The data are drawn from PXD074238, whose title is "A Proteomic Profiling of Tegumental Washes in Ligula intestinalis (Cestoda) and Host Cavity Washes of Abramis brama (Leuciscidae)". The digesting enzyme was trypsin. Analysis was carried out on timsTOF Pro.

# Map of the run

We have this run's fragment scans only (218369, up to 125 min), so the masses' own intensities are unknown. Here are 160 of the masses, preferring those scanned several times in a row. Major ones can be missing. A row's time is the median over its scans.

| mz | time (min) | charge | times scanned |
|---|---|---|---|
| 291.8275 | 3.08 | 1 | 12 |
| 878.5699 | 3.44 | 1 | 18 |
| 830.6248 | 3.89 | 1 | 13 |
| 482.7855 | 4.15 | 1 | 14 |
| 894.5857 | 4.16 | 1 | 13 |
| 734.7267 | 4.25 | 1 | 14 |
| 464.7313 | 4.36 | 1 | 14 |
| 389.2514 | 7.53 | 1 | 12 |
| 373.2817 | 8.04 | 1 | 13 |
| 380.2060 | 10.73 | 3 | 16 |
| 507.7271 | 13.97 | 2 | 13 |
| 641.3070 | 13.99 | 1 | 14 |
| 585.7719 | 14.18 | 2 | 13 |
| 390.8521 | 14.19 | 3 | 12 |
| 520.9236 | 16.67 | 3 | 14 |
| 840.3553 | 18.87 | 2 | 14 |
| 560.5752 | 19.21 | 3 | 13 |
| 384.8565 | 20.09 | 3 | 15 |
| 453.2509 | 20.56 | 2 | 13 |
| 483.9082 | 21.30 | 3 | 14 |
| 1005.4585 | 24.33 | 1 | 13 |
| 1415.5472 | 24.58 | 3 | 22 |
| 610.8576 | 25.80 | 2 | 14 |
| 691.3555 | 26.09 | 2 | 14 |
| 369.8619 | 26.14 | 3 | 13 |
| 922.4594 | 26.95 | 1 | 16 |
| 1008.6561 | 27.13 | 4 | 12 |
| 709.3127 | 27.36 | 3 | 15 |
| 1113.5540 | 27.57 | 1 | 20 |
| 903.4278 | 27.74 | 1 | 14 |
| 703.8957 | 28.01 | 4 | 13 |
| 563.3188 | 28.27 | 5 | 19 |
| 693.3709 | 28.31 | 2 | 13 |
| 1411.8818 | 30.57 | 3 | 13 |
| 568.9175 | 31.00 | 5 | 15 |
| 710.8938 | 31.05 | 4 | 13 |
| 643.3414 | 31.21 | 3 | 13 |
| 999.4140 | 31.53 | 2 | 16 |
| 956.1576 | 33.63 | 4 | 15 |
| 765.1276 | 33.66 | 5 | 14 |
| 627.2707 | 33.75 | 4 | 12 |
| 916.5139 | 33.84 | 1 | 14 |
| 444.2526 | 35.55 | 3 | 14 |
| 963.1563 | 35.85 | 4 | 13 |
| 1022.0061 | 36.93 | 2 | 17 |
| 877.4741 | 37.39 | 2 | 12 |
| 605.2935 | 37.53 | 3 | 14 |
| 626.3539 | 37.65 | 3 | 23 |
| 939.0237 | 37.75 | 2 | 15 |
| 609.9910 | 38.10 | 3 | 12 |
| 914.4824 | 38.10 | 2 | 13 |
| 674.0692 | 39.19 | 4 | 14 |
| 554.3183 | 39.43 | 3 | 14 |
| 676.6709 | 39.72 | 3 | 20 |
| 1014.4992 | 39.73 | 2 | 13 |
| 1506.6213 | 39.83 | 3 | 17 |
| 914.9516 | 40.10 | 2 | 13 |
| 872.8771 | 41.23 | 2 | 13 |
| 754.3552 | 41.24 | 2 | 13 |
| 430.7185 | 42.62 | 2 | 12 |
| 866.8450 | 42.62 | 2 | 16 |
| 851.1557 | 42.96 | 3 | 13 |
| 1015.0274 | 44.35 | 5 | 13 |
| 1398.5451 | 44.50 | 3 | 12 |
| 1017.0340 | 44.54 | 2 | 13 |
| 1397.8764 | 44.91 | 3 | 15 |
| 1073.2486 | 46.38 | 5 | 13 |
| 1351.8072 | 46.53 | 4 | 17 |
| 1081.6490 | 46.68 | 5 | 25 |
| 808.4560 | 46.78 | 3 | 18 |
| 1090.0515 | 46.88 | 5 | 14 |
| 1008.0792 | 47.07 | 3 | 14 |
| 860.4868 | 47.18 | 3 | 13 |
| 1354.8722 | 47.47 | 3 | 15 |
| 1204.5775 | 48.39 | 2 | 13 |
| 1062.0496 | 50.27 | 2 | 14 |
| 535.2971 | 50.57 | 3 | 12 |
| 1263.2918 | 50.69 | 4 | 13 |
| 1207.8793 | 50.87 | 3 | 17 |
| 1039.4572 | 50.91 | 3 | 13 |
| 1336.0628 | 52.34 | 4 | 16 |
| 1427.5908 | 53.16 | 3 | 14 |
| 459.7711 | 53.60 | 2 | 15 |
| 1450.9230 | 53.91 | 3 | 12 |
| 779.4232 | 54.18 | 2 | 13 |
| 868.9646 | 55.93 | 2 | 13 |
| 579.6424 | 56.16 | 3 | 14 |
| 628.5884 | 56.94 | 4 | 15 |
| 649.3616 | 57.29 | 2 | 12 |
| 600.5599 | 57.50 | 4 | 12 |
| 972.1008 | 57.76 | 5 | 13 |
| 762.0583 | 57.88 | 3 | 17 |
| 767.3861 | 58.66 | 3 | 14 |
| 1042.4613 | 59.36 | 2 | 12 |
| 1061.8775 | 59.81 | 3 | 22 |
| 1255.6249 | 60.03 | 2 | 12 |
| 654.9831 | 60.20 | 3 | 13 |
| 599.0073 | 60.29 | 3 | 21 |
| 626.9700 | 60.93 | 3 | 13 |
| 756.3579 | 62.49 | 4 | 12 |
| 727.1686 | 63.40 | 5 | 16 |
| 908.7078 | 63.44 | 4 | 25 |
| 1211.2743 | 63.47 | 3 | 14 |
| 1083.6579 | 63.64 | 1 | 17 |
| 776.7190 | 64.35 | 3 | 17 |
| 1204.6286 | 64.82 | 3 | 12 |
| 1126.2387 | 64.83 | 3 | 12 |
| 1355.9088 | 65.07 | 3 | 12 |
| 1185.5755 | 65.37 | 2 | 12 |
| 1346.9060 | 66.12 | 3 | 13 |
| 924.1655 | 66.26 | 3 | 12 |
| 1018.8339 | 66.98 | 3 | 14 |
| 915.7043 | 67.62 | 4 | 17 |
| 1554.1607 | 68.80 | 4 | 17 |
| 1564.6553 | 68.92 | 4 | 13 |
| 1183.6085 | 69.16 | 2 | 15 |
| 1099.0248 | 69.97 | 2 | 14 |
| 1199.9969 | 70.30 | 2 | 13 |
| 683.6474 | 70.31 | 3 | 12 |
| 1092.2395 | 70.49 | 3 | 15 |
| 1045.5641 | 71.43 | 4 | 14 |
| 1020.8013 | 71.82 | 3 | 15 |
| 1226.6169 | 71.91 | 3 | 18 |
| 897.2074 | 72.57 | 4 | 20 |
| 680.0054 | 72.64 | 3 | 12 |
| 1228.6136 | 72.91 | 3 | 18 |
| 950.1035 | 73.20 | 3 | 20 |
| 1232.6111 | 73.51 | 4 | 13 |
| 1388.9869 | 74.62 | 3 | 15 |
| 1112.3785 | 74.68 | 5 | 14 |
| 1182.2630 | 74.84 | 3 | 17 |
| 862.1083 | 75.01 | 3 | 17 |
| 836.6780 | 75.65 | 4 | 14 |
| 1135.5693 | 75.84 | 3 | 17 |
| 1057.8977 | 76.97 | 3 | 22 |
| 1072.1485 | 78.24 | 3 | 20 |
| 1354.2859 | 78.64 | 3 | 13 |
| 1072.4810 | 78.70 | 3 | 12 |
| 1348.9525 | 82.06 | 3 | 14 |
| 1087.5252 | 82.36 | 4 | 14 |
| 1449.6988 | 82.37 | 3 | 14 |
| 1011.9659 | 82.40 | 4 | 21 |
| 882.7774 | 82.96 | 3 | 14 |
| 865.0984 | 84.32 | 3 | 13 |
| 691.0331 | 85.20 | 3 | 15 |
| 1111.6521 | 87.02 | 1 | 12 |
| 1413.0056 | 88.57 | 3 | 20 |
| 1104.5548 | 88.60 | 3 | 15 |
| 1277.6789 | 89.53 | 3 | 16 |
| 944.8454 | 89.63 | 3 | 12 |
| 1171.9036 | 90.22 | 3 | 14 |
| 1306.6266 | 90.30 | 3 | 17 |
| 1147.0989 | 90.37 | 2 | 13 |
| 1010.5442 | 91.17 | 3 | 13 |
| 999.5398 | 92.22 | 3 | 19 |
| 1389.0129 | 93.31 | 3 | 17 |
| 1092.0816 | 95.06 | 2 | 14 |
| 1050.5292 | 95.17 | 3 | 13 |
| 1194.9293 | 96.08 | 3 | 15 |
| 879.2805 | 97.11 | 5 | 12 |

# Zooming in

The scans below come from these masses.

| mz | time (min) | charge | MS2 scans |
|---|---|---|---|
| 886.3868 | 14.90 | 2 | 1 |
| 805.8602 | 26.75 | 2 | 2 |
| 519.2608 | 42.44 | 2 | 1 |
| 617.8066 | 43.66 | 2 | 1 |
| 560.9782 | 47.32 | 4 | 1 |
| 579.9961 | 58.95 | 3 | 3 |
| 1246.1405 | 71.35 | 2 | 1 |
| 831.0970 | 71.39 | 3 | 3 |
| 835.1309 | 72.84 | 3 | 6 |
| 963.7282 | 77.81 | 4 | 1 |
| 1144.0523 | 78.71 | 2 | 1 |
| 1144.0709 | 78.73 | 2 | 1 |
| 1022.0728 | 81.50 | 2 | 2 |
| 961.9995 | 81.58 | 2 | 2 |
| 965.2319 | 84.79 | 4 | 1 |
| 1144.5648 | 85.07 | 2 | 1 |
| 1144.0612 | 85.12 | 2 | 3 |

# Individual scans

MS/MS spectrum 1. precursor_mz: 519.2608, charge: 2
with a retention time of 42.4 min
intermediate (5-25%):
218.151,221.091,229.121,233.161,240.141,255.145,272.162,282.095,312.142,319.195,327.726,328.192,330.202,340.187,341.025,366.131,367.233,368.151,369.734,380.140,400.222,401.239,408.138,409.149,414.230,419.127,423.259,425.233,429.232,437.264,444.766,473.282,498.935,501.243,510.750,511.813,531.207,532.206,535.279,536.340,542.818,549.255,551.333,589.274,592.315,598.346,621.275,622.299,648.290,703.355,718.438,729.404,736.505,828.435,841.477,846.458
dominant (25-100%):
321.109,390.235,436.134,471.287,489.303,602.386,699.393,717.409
Sequence: [Formyl]-YEDLVATAK [very likely]
Annotated peaks: 218.151 -> y(2), 319.195 -> y(3), 390.235 -> y(4), 489.303 -> y(5), 602.386 -> y(6), 717.409 -> y(7), 846.458 -> y(8), 321.109 -> b(2), 436.134 -> b(3), 648.290 -> b(5), 471.287 -> y(5)-H2O, 699.393 -> y(7)-H2O, 828.435 -> y(8)-H2O, 531.207 -> b(4)-H2O, 408.138 -> a(3), 510.750 -> prec-NH3 2+, 272.162 -> VAT internal

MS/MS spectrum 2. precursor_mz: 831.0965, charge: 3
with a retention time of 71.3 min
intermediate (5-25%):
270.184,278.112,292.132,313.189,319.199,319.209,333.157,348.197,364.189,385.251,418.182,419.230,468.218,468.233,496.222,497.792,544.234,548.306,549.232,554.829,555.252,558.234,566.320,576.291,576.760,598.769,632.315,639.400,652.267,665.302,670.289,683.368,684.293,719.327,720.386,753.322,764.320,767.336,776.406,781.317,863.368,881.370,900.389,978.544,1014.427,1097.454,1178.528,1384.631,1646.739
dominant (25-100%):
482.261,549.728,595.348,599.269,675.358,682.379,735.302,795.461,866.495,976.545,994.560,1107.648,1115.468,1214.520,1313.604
Sequence: AYGGFSSTQDTVVALQALSLYATK [near certain]
Annotated peaks: 319.199 -> y(3), 482.261 -> y(4), 595.348 -> y(5), 682.379 -> y(6), 795.461 -> y(7), 866.495 -> y(8), 994.560 -> y(9), 497.792 -> y(9) 2+, 1107.648 -> y(10), 292.132 -> b(3), 496.222 -> b(5), 670.289 -> b(7), 1014.427 -> b(10), 1115.468 -> b(11), 1214.520 -> b(12), 1313.604 -> b(13), 1384.631 -> b(14), 976.545 -> y(9)-H2O, 652.267 -> b(7)-H2O, 753.322 -> b(8)-H2O, 881.370 -> b(9)-H2O, 1097.454 -> b(11)-H2O, 270.184 -> VVA internal, 278.112 -> YGG internal, 313.189 -> ALQ internal, 364.189 -> SLY internal

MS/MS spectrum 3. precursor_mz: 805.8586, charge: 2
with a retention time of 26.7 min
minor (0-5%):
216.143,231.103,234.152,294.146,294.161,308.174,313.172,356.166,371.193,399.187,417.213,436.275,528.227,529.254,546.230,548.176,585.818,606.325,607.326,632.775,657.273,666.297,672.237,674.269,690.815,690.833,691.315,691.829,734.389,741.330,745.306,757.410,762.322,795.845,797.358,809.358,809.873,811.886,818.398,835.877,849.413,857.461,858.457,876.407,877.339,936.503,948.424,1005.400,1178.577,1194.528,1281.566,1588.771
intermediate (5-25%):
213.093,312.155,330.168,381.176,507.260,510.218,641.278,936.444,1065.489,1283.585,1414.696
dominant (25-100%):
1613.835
Sequence: no peptide assigned

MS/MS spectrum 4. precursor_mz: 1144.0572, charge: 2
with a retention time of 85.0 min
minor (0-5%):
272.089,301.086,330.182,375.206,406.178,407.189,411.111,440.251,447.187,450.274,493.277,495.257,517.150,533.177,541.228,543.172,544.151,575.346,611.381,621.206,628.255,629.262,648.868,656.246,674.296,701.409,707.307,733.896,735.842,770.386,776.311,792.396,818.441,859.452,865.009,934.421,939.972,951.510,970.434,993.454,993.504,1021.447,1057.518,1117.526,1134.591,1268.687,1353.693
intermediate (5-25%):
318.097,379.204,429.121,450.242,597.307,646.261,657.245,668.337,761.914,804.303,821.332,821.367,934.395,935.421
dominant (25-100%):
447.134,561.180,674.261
Sequence: SN[Deamidated]DENIFLSPISISTAFAMTK [very likely]
Annotated peaks: 379.204 -> y(3), 450.242 -> y(4), 597.307 -> y(5), 668.337 -> y(6), 1353.693 -> y(13), 733.896 -> y(14) 2+, 318.097 -> b(3), 447.134 -> b(4), 561.180 -> b(5), 674.261 -> b(6), 821.332 -> b(7), 934.421 -> b(8), 1021.447 -> b(9), 951.510 -> y(9)-H2O, 429.121 -> b(4)-H2O, 543.172 -> b(5)-H2O, 544.151 -> b(5)-NH3, 656.246 -> b(6)-H2O, 657.245 -> b(6)-NH3, 804.303 -> b(7)-NH3, 993.454 -> a(9), 407.189 -> STAF internal

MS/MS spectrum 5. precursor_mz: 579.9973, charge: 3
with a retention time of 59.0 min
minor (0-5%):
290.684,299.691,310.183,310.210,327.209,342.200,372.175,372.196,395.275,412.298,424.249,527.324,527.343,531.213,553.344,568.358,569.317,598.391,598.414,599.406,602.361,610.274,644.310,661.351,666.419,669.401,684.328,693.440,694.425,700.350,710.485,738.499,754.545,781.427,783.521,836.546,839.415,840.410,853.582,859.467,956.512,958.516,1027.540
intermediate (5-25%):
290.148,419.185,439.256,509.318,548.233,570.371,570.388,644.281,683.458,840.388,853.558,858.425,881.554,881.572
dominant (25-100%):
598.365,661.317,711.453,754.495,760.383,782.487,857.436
Sequence: RGLISALAAPVLE[Methyl]E[Methyl]DR [long shot]; or RGLISALAAPVLE[Methyl]ED[Methyl]R [long shot]; or RGLISALAAPVLEE[Methyl]D[Methyl]R [long shot]
Annotated peaks, assuming the first: 290.148 -> y(2), 956.512 -> y(8), 1027.540 -> y(9), 327.209 -> b(3), 527.324 -> b(5), 598.365 -> b(6), 299.691 -> b(6) 2+, 711.453 -> b(7), 782.487 -> b(8), 310.183 -> b(3)-NH3, 509.318 -> b(5)-H2O, 290.684 -> b(6)-H2O 2+, 693.440 -> b(7)-H2O, 694.425 -> b(7)-NH3, 570.371 -> a(6), 683.458 -> a(7), 754.495 -> a(8), 310.210 -> PVL internal

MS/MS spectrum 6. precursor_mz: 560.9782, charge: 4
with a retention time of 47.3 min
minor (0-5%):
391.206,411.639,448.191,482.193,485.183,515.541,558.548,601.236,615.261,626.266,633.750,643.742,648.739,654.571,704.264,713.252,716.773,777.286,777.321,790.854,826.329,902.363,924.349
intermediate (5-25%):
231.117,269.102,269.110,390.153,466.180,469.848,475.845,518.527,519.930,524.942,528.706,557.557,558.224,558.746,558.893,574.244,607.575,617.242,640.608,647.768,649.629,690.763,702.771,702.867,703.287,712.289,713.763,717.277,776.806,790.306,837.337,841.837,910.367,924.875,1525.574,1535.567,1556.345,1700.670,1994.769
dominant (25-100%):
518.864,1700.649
Sequence: MHSEDSPDHHDHQFFFLD [long shot]
Annotated peaks: 448.191 -> y(10) 3+, 269.110 -> b(2), 485.183 -> b(4), 713.252 -> b(12) 2+, 475.845 -> b(12) 3+, 777.286 -> b(13) 2+, 518.527 -> b(13) 3+, 1700.649 -> b(14), 924.349 -> b(15) 2+, 1994.769 -> b(16), 703.287 -> b(17) 3+, 704.264 -> b(12)-H2O 2+, 1535.567 -> b(13)-H2O, 841.837 -> b(14)-H2O 2+

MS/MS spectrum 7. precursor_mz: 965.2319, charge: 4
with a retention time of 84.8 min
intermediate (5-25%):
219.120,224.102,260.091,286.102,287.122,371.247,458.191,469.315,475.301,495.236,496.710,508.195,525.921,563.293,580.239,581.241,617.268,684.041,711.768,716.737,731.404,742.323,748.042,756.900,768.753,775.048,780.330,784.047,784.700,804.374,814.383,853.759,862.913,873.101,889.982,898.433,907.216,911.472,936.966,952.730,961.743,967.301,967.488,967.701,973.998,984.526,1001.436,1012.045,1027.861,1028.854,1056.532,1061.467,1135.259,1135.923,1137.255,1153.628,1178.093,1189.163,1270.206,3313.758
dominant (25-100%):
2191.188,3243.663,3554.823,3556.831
Sequence: no reliable match

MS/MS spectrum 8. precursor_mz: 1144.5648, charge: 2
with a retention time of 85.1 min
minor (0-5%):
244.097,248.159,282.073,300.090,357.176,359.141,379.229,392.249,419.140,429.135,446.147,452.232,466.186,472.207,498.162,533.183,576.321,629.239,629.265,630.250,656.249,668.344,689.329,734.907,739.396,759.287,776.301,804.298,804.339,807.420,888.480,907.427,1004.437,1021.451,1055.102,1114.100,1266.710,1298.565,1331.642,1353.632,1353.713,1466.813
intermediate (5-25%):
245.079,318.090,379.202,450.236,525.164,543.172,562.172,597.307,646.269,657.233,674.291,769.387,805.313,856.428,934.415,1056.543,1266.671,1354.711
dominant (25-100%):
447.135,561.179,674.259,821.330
Sequence: SN[Deamidated]DENIFLSPISISTAFAMTK via the M+1 peak [very likely]
Annotated peaks: 248.159 -> y(2), 379.202 -> y(3), 450.236 -> y(4), 597.307 -> y(5), 668.344 -> y(6), 769.387 -> y(7), 856.428 -> y(8), 1056.543 -> y(10), 1266.671 -> y(12), 1353.713 -> y(13), 1466.813 -> y(14), 807.420 -> y(15) 2+, 318.090 -> b(3), 447.135 -> b(4), 561.179 -> b(5), 674.259 -> b(6), 821.330 -> b(7), 934.415 -> b(8), 1021.451 -> b(9), 576.321 -> y(11)-H2O 2+, 543.172 -> b(5)-H2O, 656.249 -> b(6)-H2O, 657.233 -> b(6)-NH3, 804.298 -> b(7)-NH3, 1004.437 -> b(9)-NH3, 419.140 -> a(4), 533.183 -> a(5), 646.269 -> a(6), 245.079 -> DE internal, 357.176 -> ENI internal, 472.207 -> DENI internal, 1354.711 -> y(13) M+1

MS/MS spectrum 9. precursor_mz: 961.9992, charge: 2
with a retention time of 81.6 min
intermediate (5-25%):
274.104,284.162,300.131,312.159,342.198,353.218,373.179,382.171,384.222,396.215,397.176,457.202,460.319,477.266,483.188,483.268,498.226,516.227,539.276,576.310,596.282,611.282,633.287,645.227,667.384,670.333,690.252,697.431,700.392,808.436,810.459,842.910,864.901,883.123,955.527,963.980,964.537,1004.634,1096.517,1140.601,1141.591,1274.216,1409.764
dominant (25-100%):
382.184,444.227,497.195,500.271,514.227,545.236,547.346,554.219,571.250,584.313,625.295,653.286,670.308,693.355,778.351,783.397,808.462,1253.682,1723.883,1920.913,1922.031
Sequence: GAAANEGVLANFFNSLLSK [near certain]
Annotated peaks: 460.319 -> y(4), 547.346 -> y(5), 808.462 -> y(7), 955.527 -> y(8), 1140.601 -> y(10), 1253.682 -> y(11), 1409.764 -> y(13), 1723.883 -> y(16), 514.227 -> b(6), 571.250 -> b(7), 670.308 -> b(8), 783.397 -> b(9), 497.195 -> b(6)-NH3, 554.219 -> b(7)-NH3, 653.286 -> b(8)-NH3

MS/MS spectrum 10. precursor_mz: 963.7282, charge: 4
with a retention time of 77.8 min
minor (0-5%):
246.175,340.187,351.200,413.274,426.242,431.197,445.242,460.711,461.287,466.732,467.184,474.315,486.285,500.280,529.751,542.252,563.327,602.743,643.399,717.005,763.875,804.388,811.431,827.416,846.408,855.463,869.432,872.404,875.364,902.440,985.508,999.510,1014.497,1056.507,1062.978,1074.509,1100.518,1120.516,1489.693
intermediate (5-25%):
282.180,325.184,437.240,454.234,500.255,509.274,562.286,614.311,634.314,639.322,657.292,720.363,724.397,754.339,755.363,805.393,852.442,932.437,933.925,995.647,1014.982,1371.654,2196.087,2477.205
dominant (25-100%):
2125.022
Sequence: LIGDPNLEFVEMPALAPPEIAMDPTLAAQYEHDLK via the M+3 peak [toss-up]
Annotated peaks: 804.388 -> y(6), 932.437 -> y(7), 466.732 -> y(7) 2+, 1074.509 -> y(9), 852.442 -> b(8), 999.510 -> b(9), 1056.507 -> y(9)-H2O, 805.393 -> y(6) M+1

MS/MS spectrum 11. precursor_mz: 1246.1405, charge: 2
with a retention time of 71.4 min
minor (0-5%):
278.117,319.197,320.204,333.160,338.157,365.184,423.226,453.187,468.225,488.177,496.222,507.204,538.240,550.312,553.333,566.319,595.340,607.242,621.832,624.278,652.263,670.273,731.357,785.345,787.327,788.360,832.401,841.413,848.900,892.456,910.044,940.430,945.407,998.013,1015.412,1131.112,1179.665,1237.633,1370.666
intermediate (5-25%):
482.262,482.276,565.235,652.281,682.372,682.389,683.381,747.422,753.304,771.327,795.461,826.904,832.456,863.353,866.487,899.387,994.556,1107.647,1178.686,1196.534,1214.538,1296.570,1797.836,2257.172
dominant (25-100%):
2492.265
The same neutral mass as scan 2, in a different charge state and at about the same time. The peaks in common include scan 2's y(3), y(4), y(5), y(6), y(7), y(8), y(9) and y(10).
Sequence: AYGGFSSTQDTVVALQALSLYATK [near certain]
Annotated peaks: 319.197 -> y(3), 482.262 -> y(4), 595.340 -> y(5), 682.372 -> y(6), 795.461 -> y(7), 866.487 -> y(8), 994.556 -> y(9), 1107.647 -> y(10), 1178.686 -> y(11), 2257.172 -> y(22), 496.222 -> b(5), 670.273 -> b(7), 771.327 -> b(8), 899.387 -> b(9), 1214.538 -> b(12), 565.235 -> b(6)-H2O, 652.281 -> b(7)-H2O, 1196.534 -> b(12)-H2O, 1296.570 -> b(13)-NH3, 468.225 -> a(5), 1237.633 -> prec-NH3 2+

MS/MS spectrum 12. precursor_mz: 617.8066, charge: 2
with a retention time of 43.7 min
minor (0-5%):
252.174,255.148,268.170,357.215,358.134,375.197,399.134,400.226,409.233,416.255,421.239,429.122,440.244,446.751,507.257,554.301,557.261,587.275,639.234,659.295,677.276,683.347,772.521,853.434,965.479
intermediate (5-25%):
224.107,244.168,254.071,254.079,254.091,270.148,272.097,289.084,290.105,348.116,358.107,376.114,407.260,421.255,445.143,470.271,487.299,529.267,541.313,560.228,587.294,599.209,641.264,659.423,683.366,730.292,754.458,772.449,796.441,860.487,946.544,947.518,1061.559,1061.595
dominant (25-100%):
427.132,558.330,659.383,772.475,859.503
Sequence: [Acetyl]-MDSSLTAAQIR [near certain]
Annotated peaks: 416.255 -> y(3), 487.299 -> y(4), 558.330 -> y(5), 659.383 -> y(6), 772.475 -> y(7), 859.503 -> y(8), 946.544 -> y(9), 1061.559 -> y(10), 289.084 -> b(2), 376.114 -> b(3), 677.276 -> b(6), 470.271 -> y(4)-NH3, 541.313 -> y(5)-NH3, 754.458 -> y(7)-H2O, 421.255 -> y(8)-H2O 2+, 358.107 -> b(3)-H2O, 445.143 -> b(4)-H2O, 348.116 -> a(3), 357.215 -> LTAA internal

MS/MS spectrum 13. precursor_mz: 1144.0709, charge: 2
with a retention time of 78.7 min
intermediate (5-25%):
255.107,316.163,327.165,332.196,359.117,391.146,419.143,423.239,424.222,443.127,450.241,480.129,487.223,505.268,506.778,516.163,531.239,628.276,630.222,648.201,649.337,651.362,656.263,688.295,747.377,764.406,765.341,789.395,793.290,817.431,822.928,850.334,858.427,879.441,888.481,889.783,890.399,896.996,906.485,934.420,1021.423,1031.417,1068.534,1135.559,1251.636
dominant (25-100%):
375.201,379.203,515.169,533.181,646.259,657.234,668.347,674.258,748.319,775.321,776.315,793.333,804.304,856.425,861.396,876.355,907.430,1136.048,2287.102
The same precursor as scan 4, but 6 min earlier. Shared peaks include scan 4's b(8), y(3), y(4) and y(6).
Sequence: SN[Deamidated]DENIFLSPISISTAFAMTK [toss-up]; or SNDEN[Deamidated]IFLSPISISTAFAMTK [long shot]
Annotated peaks, assuming the first: 379.203 -> y(3), 450.241 -> y(4), 668.347 -> y(6), 856.425 -> y(8), 934.420 -> b(8), 657.234 -> b(6)-NH3, 804.304 -> b(7)-NH3, 1135.559 -> prec-NH3 2+

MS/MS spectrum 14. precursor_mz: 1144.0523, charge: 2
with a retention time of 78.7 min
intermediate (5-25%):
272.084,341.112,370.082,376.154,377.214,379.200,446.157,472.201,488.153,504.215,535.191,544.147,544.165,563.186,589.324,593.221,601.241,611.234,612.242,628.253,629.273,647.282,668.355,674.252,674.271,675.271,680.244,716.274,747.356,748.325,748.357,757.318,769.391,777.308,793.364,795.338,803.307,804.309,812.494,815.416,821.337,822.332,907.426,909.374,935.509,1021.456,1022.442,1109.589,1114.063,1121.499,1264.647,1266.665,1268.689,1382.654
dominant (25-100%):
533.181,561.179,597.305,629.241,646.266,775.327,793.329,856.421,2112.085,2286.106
Same precursor as scan 4, but 6 min earlier. A modification may sit on another residue here, which would move the fragments between the two sites. The peaks in common include that scan's b(5), b(6), b(7), b(9), y(3) and y(5).
Sequence: SNDEN[Deamidated]IFLSPISISTAFAMTK [very likely]; or SN[Deamidated]DENIFLSPISISTAFAMTK [long shot]
Annotated peaks, assuming the first: 379.200 -> y(3), 597.305 -> y(5), 668.355 -> y(6), 769.391 -> y(7), 856.421 -> y(8), 1266.665 -> y(12), 446.157 -> b(4), 561.179 -> b(5), 674.271 -> b(6), 821.337 -> b(7), 1021.456 -> b(9), 544.147 -> b(5)-NH3, 803.307 -> b(7)-H2O, 804.309 -> b(7)-NH3, 533.181 -> a(5), 646.266 -> a(6)

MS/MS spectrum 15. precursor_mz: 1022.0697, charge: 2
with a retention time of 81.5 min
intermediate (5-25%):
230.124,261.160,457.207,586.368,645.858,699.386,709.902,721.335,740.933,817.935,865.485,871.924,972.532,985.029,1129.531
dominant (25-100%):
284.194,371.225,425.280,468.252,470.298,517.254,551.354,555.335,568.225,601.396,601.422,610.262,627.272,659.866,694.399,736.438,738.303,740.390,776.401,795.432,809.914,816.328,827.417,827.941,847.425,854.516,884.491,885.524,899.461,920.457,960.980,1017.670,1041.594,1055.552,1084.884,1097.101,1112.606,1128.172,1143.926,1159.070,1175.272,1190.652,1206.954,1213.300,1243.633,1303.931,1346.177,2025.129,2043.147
Sequence: VTIVGVGQVGMAC[Carbamidomethyl]AVSVLLR[Methyl] [long shot]
Annotated peaks: 601.396 -> y(5), 1190.652 -> y(11), 865.485 -> y(17) 2+, 972.532 -> y(19) 2+, 470.298 -> b(5), 1041.594 -> b(11), 1112.606 -> b(12), 551.354 -> b(6)-H2O, 736.438 -> b(8)-H2O, 2043.147 -> prec

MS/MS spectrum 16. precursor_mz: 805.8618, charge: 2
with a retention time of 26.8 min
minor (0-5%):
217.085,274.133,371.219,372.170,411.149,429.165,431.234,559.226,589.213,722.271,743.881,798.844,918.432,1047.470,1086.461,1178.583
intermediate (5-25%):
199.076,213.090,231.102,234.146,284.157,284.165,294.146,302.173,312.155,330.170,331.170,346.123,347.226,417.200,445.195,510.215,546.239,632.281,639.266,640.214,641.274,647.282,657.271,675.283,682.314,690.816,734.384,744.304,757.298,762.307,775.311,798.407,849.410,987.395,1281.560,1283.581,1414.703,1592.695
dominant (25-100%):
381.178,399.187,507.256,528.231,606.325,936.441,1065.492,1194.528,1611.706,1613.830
Sequence: not identified

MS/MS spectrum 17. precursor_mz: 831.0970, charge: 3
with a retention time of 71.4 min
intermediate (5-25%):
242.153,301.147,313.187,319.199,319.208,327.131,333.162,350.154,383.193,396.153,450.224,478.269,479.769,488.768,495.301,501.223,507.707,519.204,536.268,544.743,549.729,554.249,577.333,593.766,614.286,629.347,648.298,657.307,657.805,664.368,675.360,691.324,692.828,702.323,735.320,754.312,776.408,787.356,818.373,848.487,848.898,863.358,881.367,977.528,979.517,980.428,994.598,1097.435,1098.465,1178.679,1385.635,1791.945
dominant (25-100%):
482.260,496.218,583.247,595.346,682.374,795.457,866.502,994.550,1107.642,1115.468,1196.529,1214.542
Same precursor as scan 2 and at about the same time. Recurring here: scan 2's y(3), y(4), y(5), y(6), y(7), y(8), y(9) and y(10).
Sequence: AYGGFSSTQDTVVALQALSLYATK [near certain]
Annotated peaks: 319.199 -> y(3), 482.260 -> y(4), 595.346 -> y(5), 682.374 -> y(6), 795.457 -> y(7), 866.502 -> y(8), 994.550 -> y(9), 1107.642 -> y(10), 1178.679 -> y(11), 496.218 -> b(5), 583.247 -> b(6), 1115.468 -> b(11), 1214.542 -> b(12), 577.333 -> y(5)-H2O, 664.368 -> y(6)-H2O, 848.487 -> y(8)-H2O, 977.528 -> y(9)-NH3, 488.768 -> y(9)-H2O 2+, 881.367 -> b(9)-H2O, 1097.435 -> b(11)-H2O, 1196.529 -> b(12)-H2O, 313.187 -> ALQ internal

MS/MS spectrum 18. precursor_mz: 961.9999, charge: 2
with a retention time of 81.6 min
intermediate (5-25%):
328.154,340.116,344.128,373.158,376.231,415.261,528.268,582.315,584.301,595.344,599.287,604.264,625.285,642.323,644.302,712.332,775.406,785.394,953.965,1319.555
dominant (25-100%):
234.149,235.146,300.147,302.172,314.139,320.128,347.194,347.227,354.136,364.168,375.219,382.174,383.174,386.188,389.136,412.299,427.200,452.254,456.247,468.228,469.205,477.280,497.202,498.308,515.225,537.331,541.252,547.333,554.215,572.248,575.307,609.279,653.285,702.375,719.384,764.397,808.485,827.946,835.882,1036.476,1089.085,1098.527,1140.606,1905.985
Sequence: GAAANEGVLANFFNSLLSK [toss-up]
Annotated peaks: 234.149 -> y(2), 347.227 -> y(3), 1140.606 -> y(10), 497.202 -> b(6)-NH3, 554.215 -> b(7)-NH3, 653.285 -> b(8)-NH3, 1098.527 -> b(12)-NH3

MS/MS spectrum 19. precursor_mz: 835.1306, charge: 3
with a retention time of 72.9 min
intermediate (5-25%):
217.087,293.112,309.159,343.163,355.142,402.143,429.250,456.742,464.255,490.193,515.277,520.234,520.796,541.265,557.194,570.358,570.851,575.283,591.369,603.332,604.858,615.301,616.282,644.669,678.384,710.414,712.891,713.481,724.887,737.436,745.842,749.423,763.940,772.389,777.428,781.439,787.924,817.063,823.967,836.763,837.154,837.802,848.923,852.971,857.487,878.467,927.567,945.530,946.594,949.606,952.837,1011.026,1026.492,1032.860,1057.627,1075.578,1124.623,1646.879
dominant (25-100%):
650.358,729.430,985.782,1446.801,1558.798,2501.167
Sequence: LQLGIHGLLPPC[Carbamidomethyl]FLSQDVQVLR [very likely]
Annotated peaks: 729.430 -> y(6), 857.487 -> y(7), 429.250 -> y(7) 2+, 1057.627 -> y(9), 1558.798 -> y(13), 570.358 -> b(11) 2+, 650.358 -> b(12) 2+, 1446.801 -> b(13), 1646.879 -> b(15), 823.967 -> b(15) 2+, 464.255 -> y(8)-NH3 2+, 520.796 -> y(9)-NH3 2+, 927.567 -> b(9)-H2O, 343.163 -> QDV internal, 615.301 -> PPC[Carbamidomethyl]FL internal

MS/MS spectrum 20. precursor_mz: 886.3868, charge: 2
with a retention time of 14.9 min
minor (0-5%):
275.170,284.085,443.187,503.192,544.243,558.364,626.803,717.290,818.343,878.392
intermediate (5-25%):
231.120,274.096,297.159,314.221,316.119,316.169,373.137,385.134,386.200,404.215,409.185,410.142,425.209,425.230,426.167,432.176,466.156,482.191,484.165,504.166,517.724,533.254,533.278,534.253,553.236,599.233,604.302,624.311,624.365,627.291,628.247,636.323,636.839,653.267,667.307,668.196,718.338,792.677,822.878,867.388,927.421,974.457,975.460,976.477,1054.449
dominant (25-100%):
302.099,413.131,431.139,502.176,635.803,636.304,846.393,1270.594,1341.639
Sequence: [Acetyl]-SGEDAPAQQQNAEEQK [near certain]
Annotated peaks: 275.170 -> y(2), 404.215 -> y(3), 533.254 -> y(4), 604.302 -> y(5), 718.338 -> y(6), 846.393 -> y(7), 974.457 -> y(8), 1270.594 -> y(11), 635.803 -> y(11) 2+, 1341.639 -> y(12), 316.119 -> b(3), 431.139 -> b(4), 502.176 -> b(5), 599.233 -> b(6), 1054.449 -> b(10), 386.200 -> y(3)-H2O, 626.803 -> y(11)-H2O 2+, 627.291 -> y(11)-NH3 2+, 413.131 -> b(4)-H2O, 484.165 -> b(5)-H2O, 302.099 -> GED internal, 373.137 -> GEDA internal, 443.187 -> QNAE internal, 636.304 -> y(11) 2+ M+1

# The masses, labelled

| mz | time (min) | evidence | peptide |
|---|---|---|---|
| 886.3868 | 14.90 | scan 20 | [Acetyl]-SGEDAPAQQQNAEEQK |
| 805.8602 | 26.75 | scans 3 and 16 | unlabelled |
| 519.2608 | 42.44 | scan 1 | [Formyl]-YEDLVATAK |
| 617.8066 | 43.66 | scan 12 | [Acetyl]-MDSSLTAAQIR |
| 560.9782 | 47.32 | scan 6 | MHSEDSPDHHDHQFFFLD (only a guess) |
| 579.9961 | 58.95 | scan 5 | RGLISALAAPVLE[Methyl]E[Methyl]DR (only a guess) |
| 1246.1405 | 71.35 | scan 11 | AYGGFSSTQDTVVALQALSLYATK |
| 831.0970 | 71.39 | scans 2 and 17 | AYGGFSSTQDTVVALQALSLYATK |
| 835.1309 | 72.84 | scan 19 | LQLGIHGLLPPC[Carbamidomethyl]FLSQDVQVLR |
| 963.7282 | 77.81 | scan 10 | LIGDPNLEFVEMPALAPPEIAMDPTLAAQYEHDLK via the M+3 peak (uncertain) |
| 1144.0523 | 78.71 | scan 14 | SNDEN[Deamidated]IFLSPISISTAFAMTK (site uncertain) |
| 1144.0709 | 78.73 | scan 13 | SN[Deamidated]DENIFLSPISISTAFAMTK (uncertain) |
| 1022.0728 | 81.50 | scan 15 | VTIVGVGQVGMAC[Carbamidomethyl]AVSVLLR[Methyl] (only a guess) |
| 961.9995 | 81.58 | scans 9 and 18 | GAAANEGVLANFFNSLLSK |
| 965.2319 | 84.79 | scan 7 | unlabelled |
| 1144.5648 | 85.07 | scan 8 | SN[Deamidated]DENIFLSPISISTAFAMTK via the M+1 peak |
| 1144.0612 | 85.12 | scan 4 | SN[Deamidated]DENIFLSPISISTAFAMTK |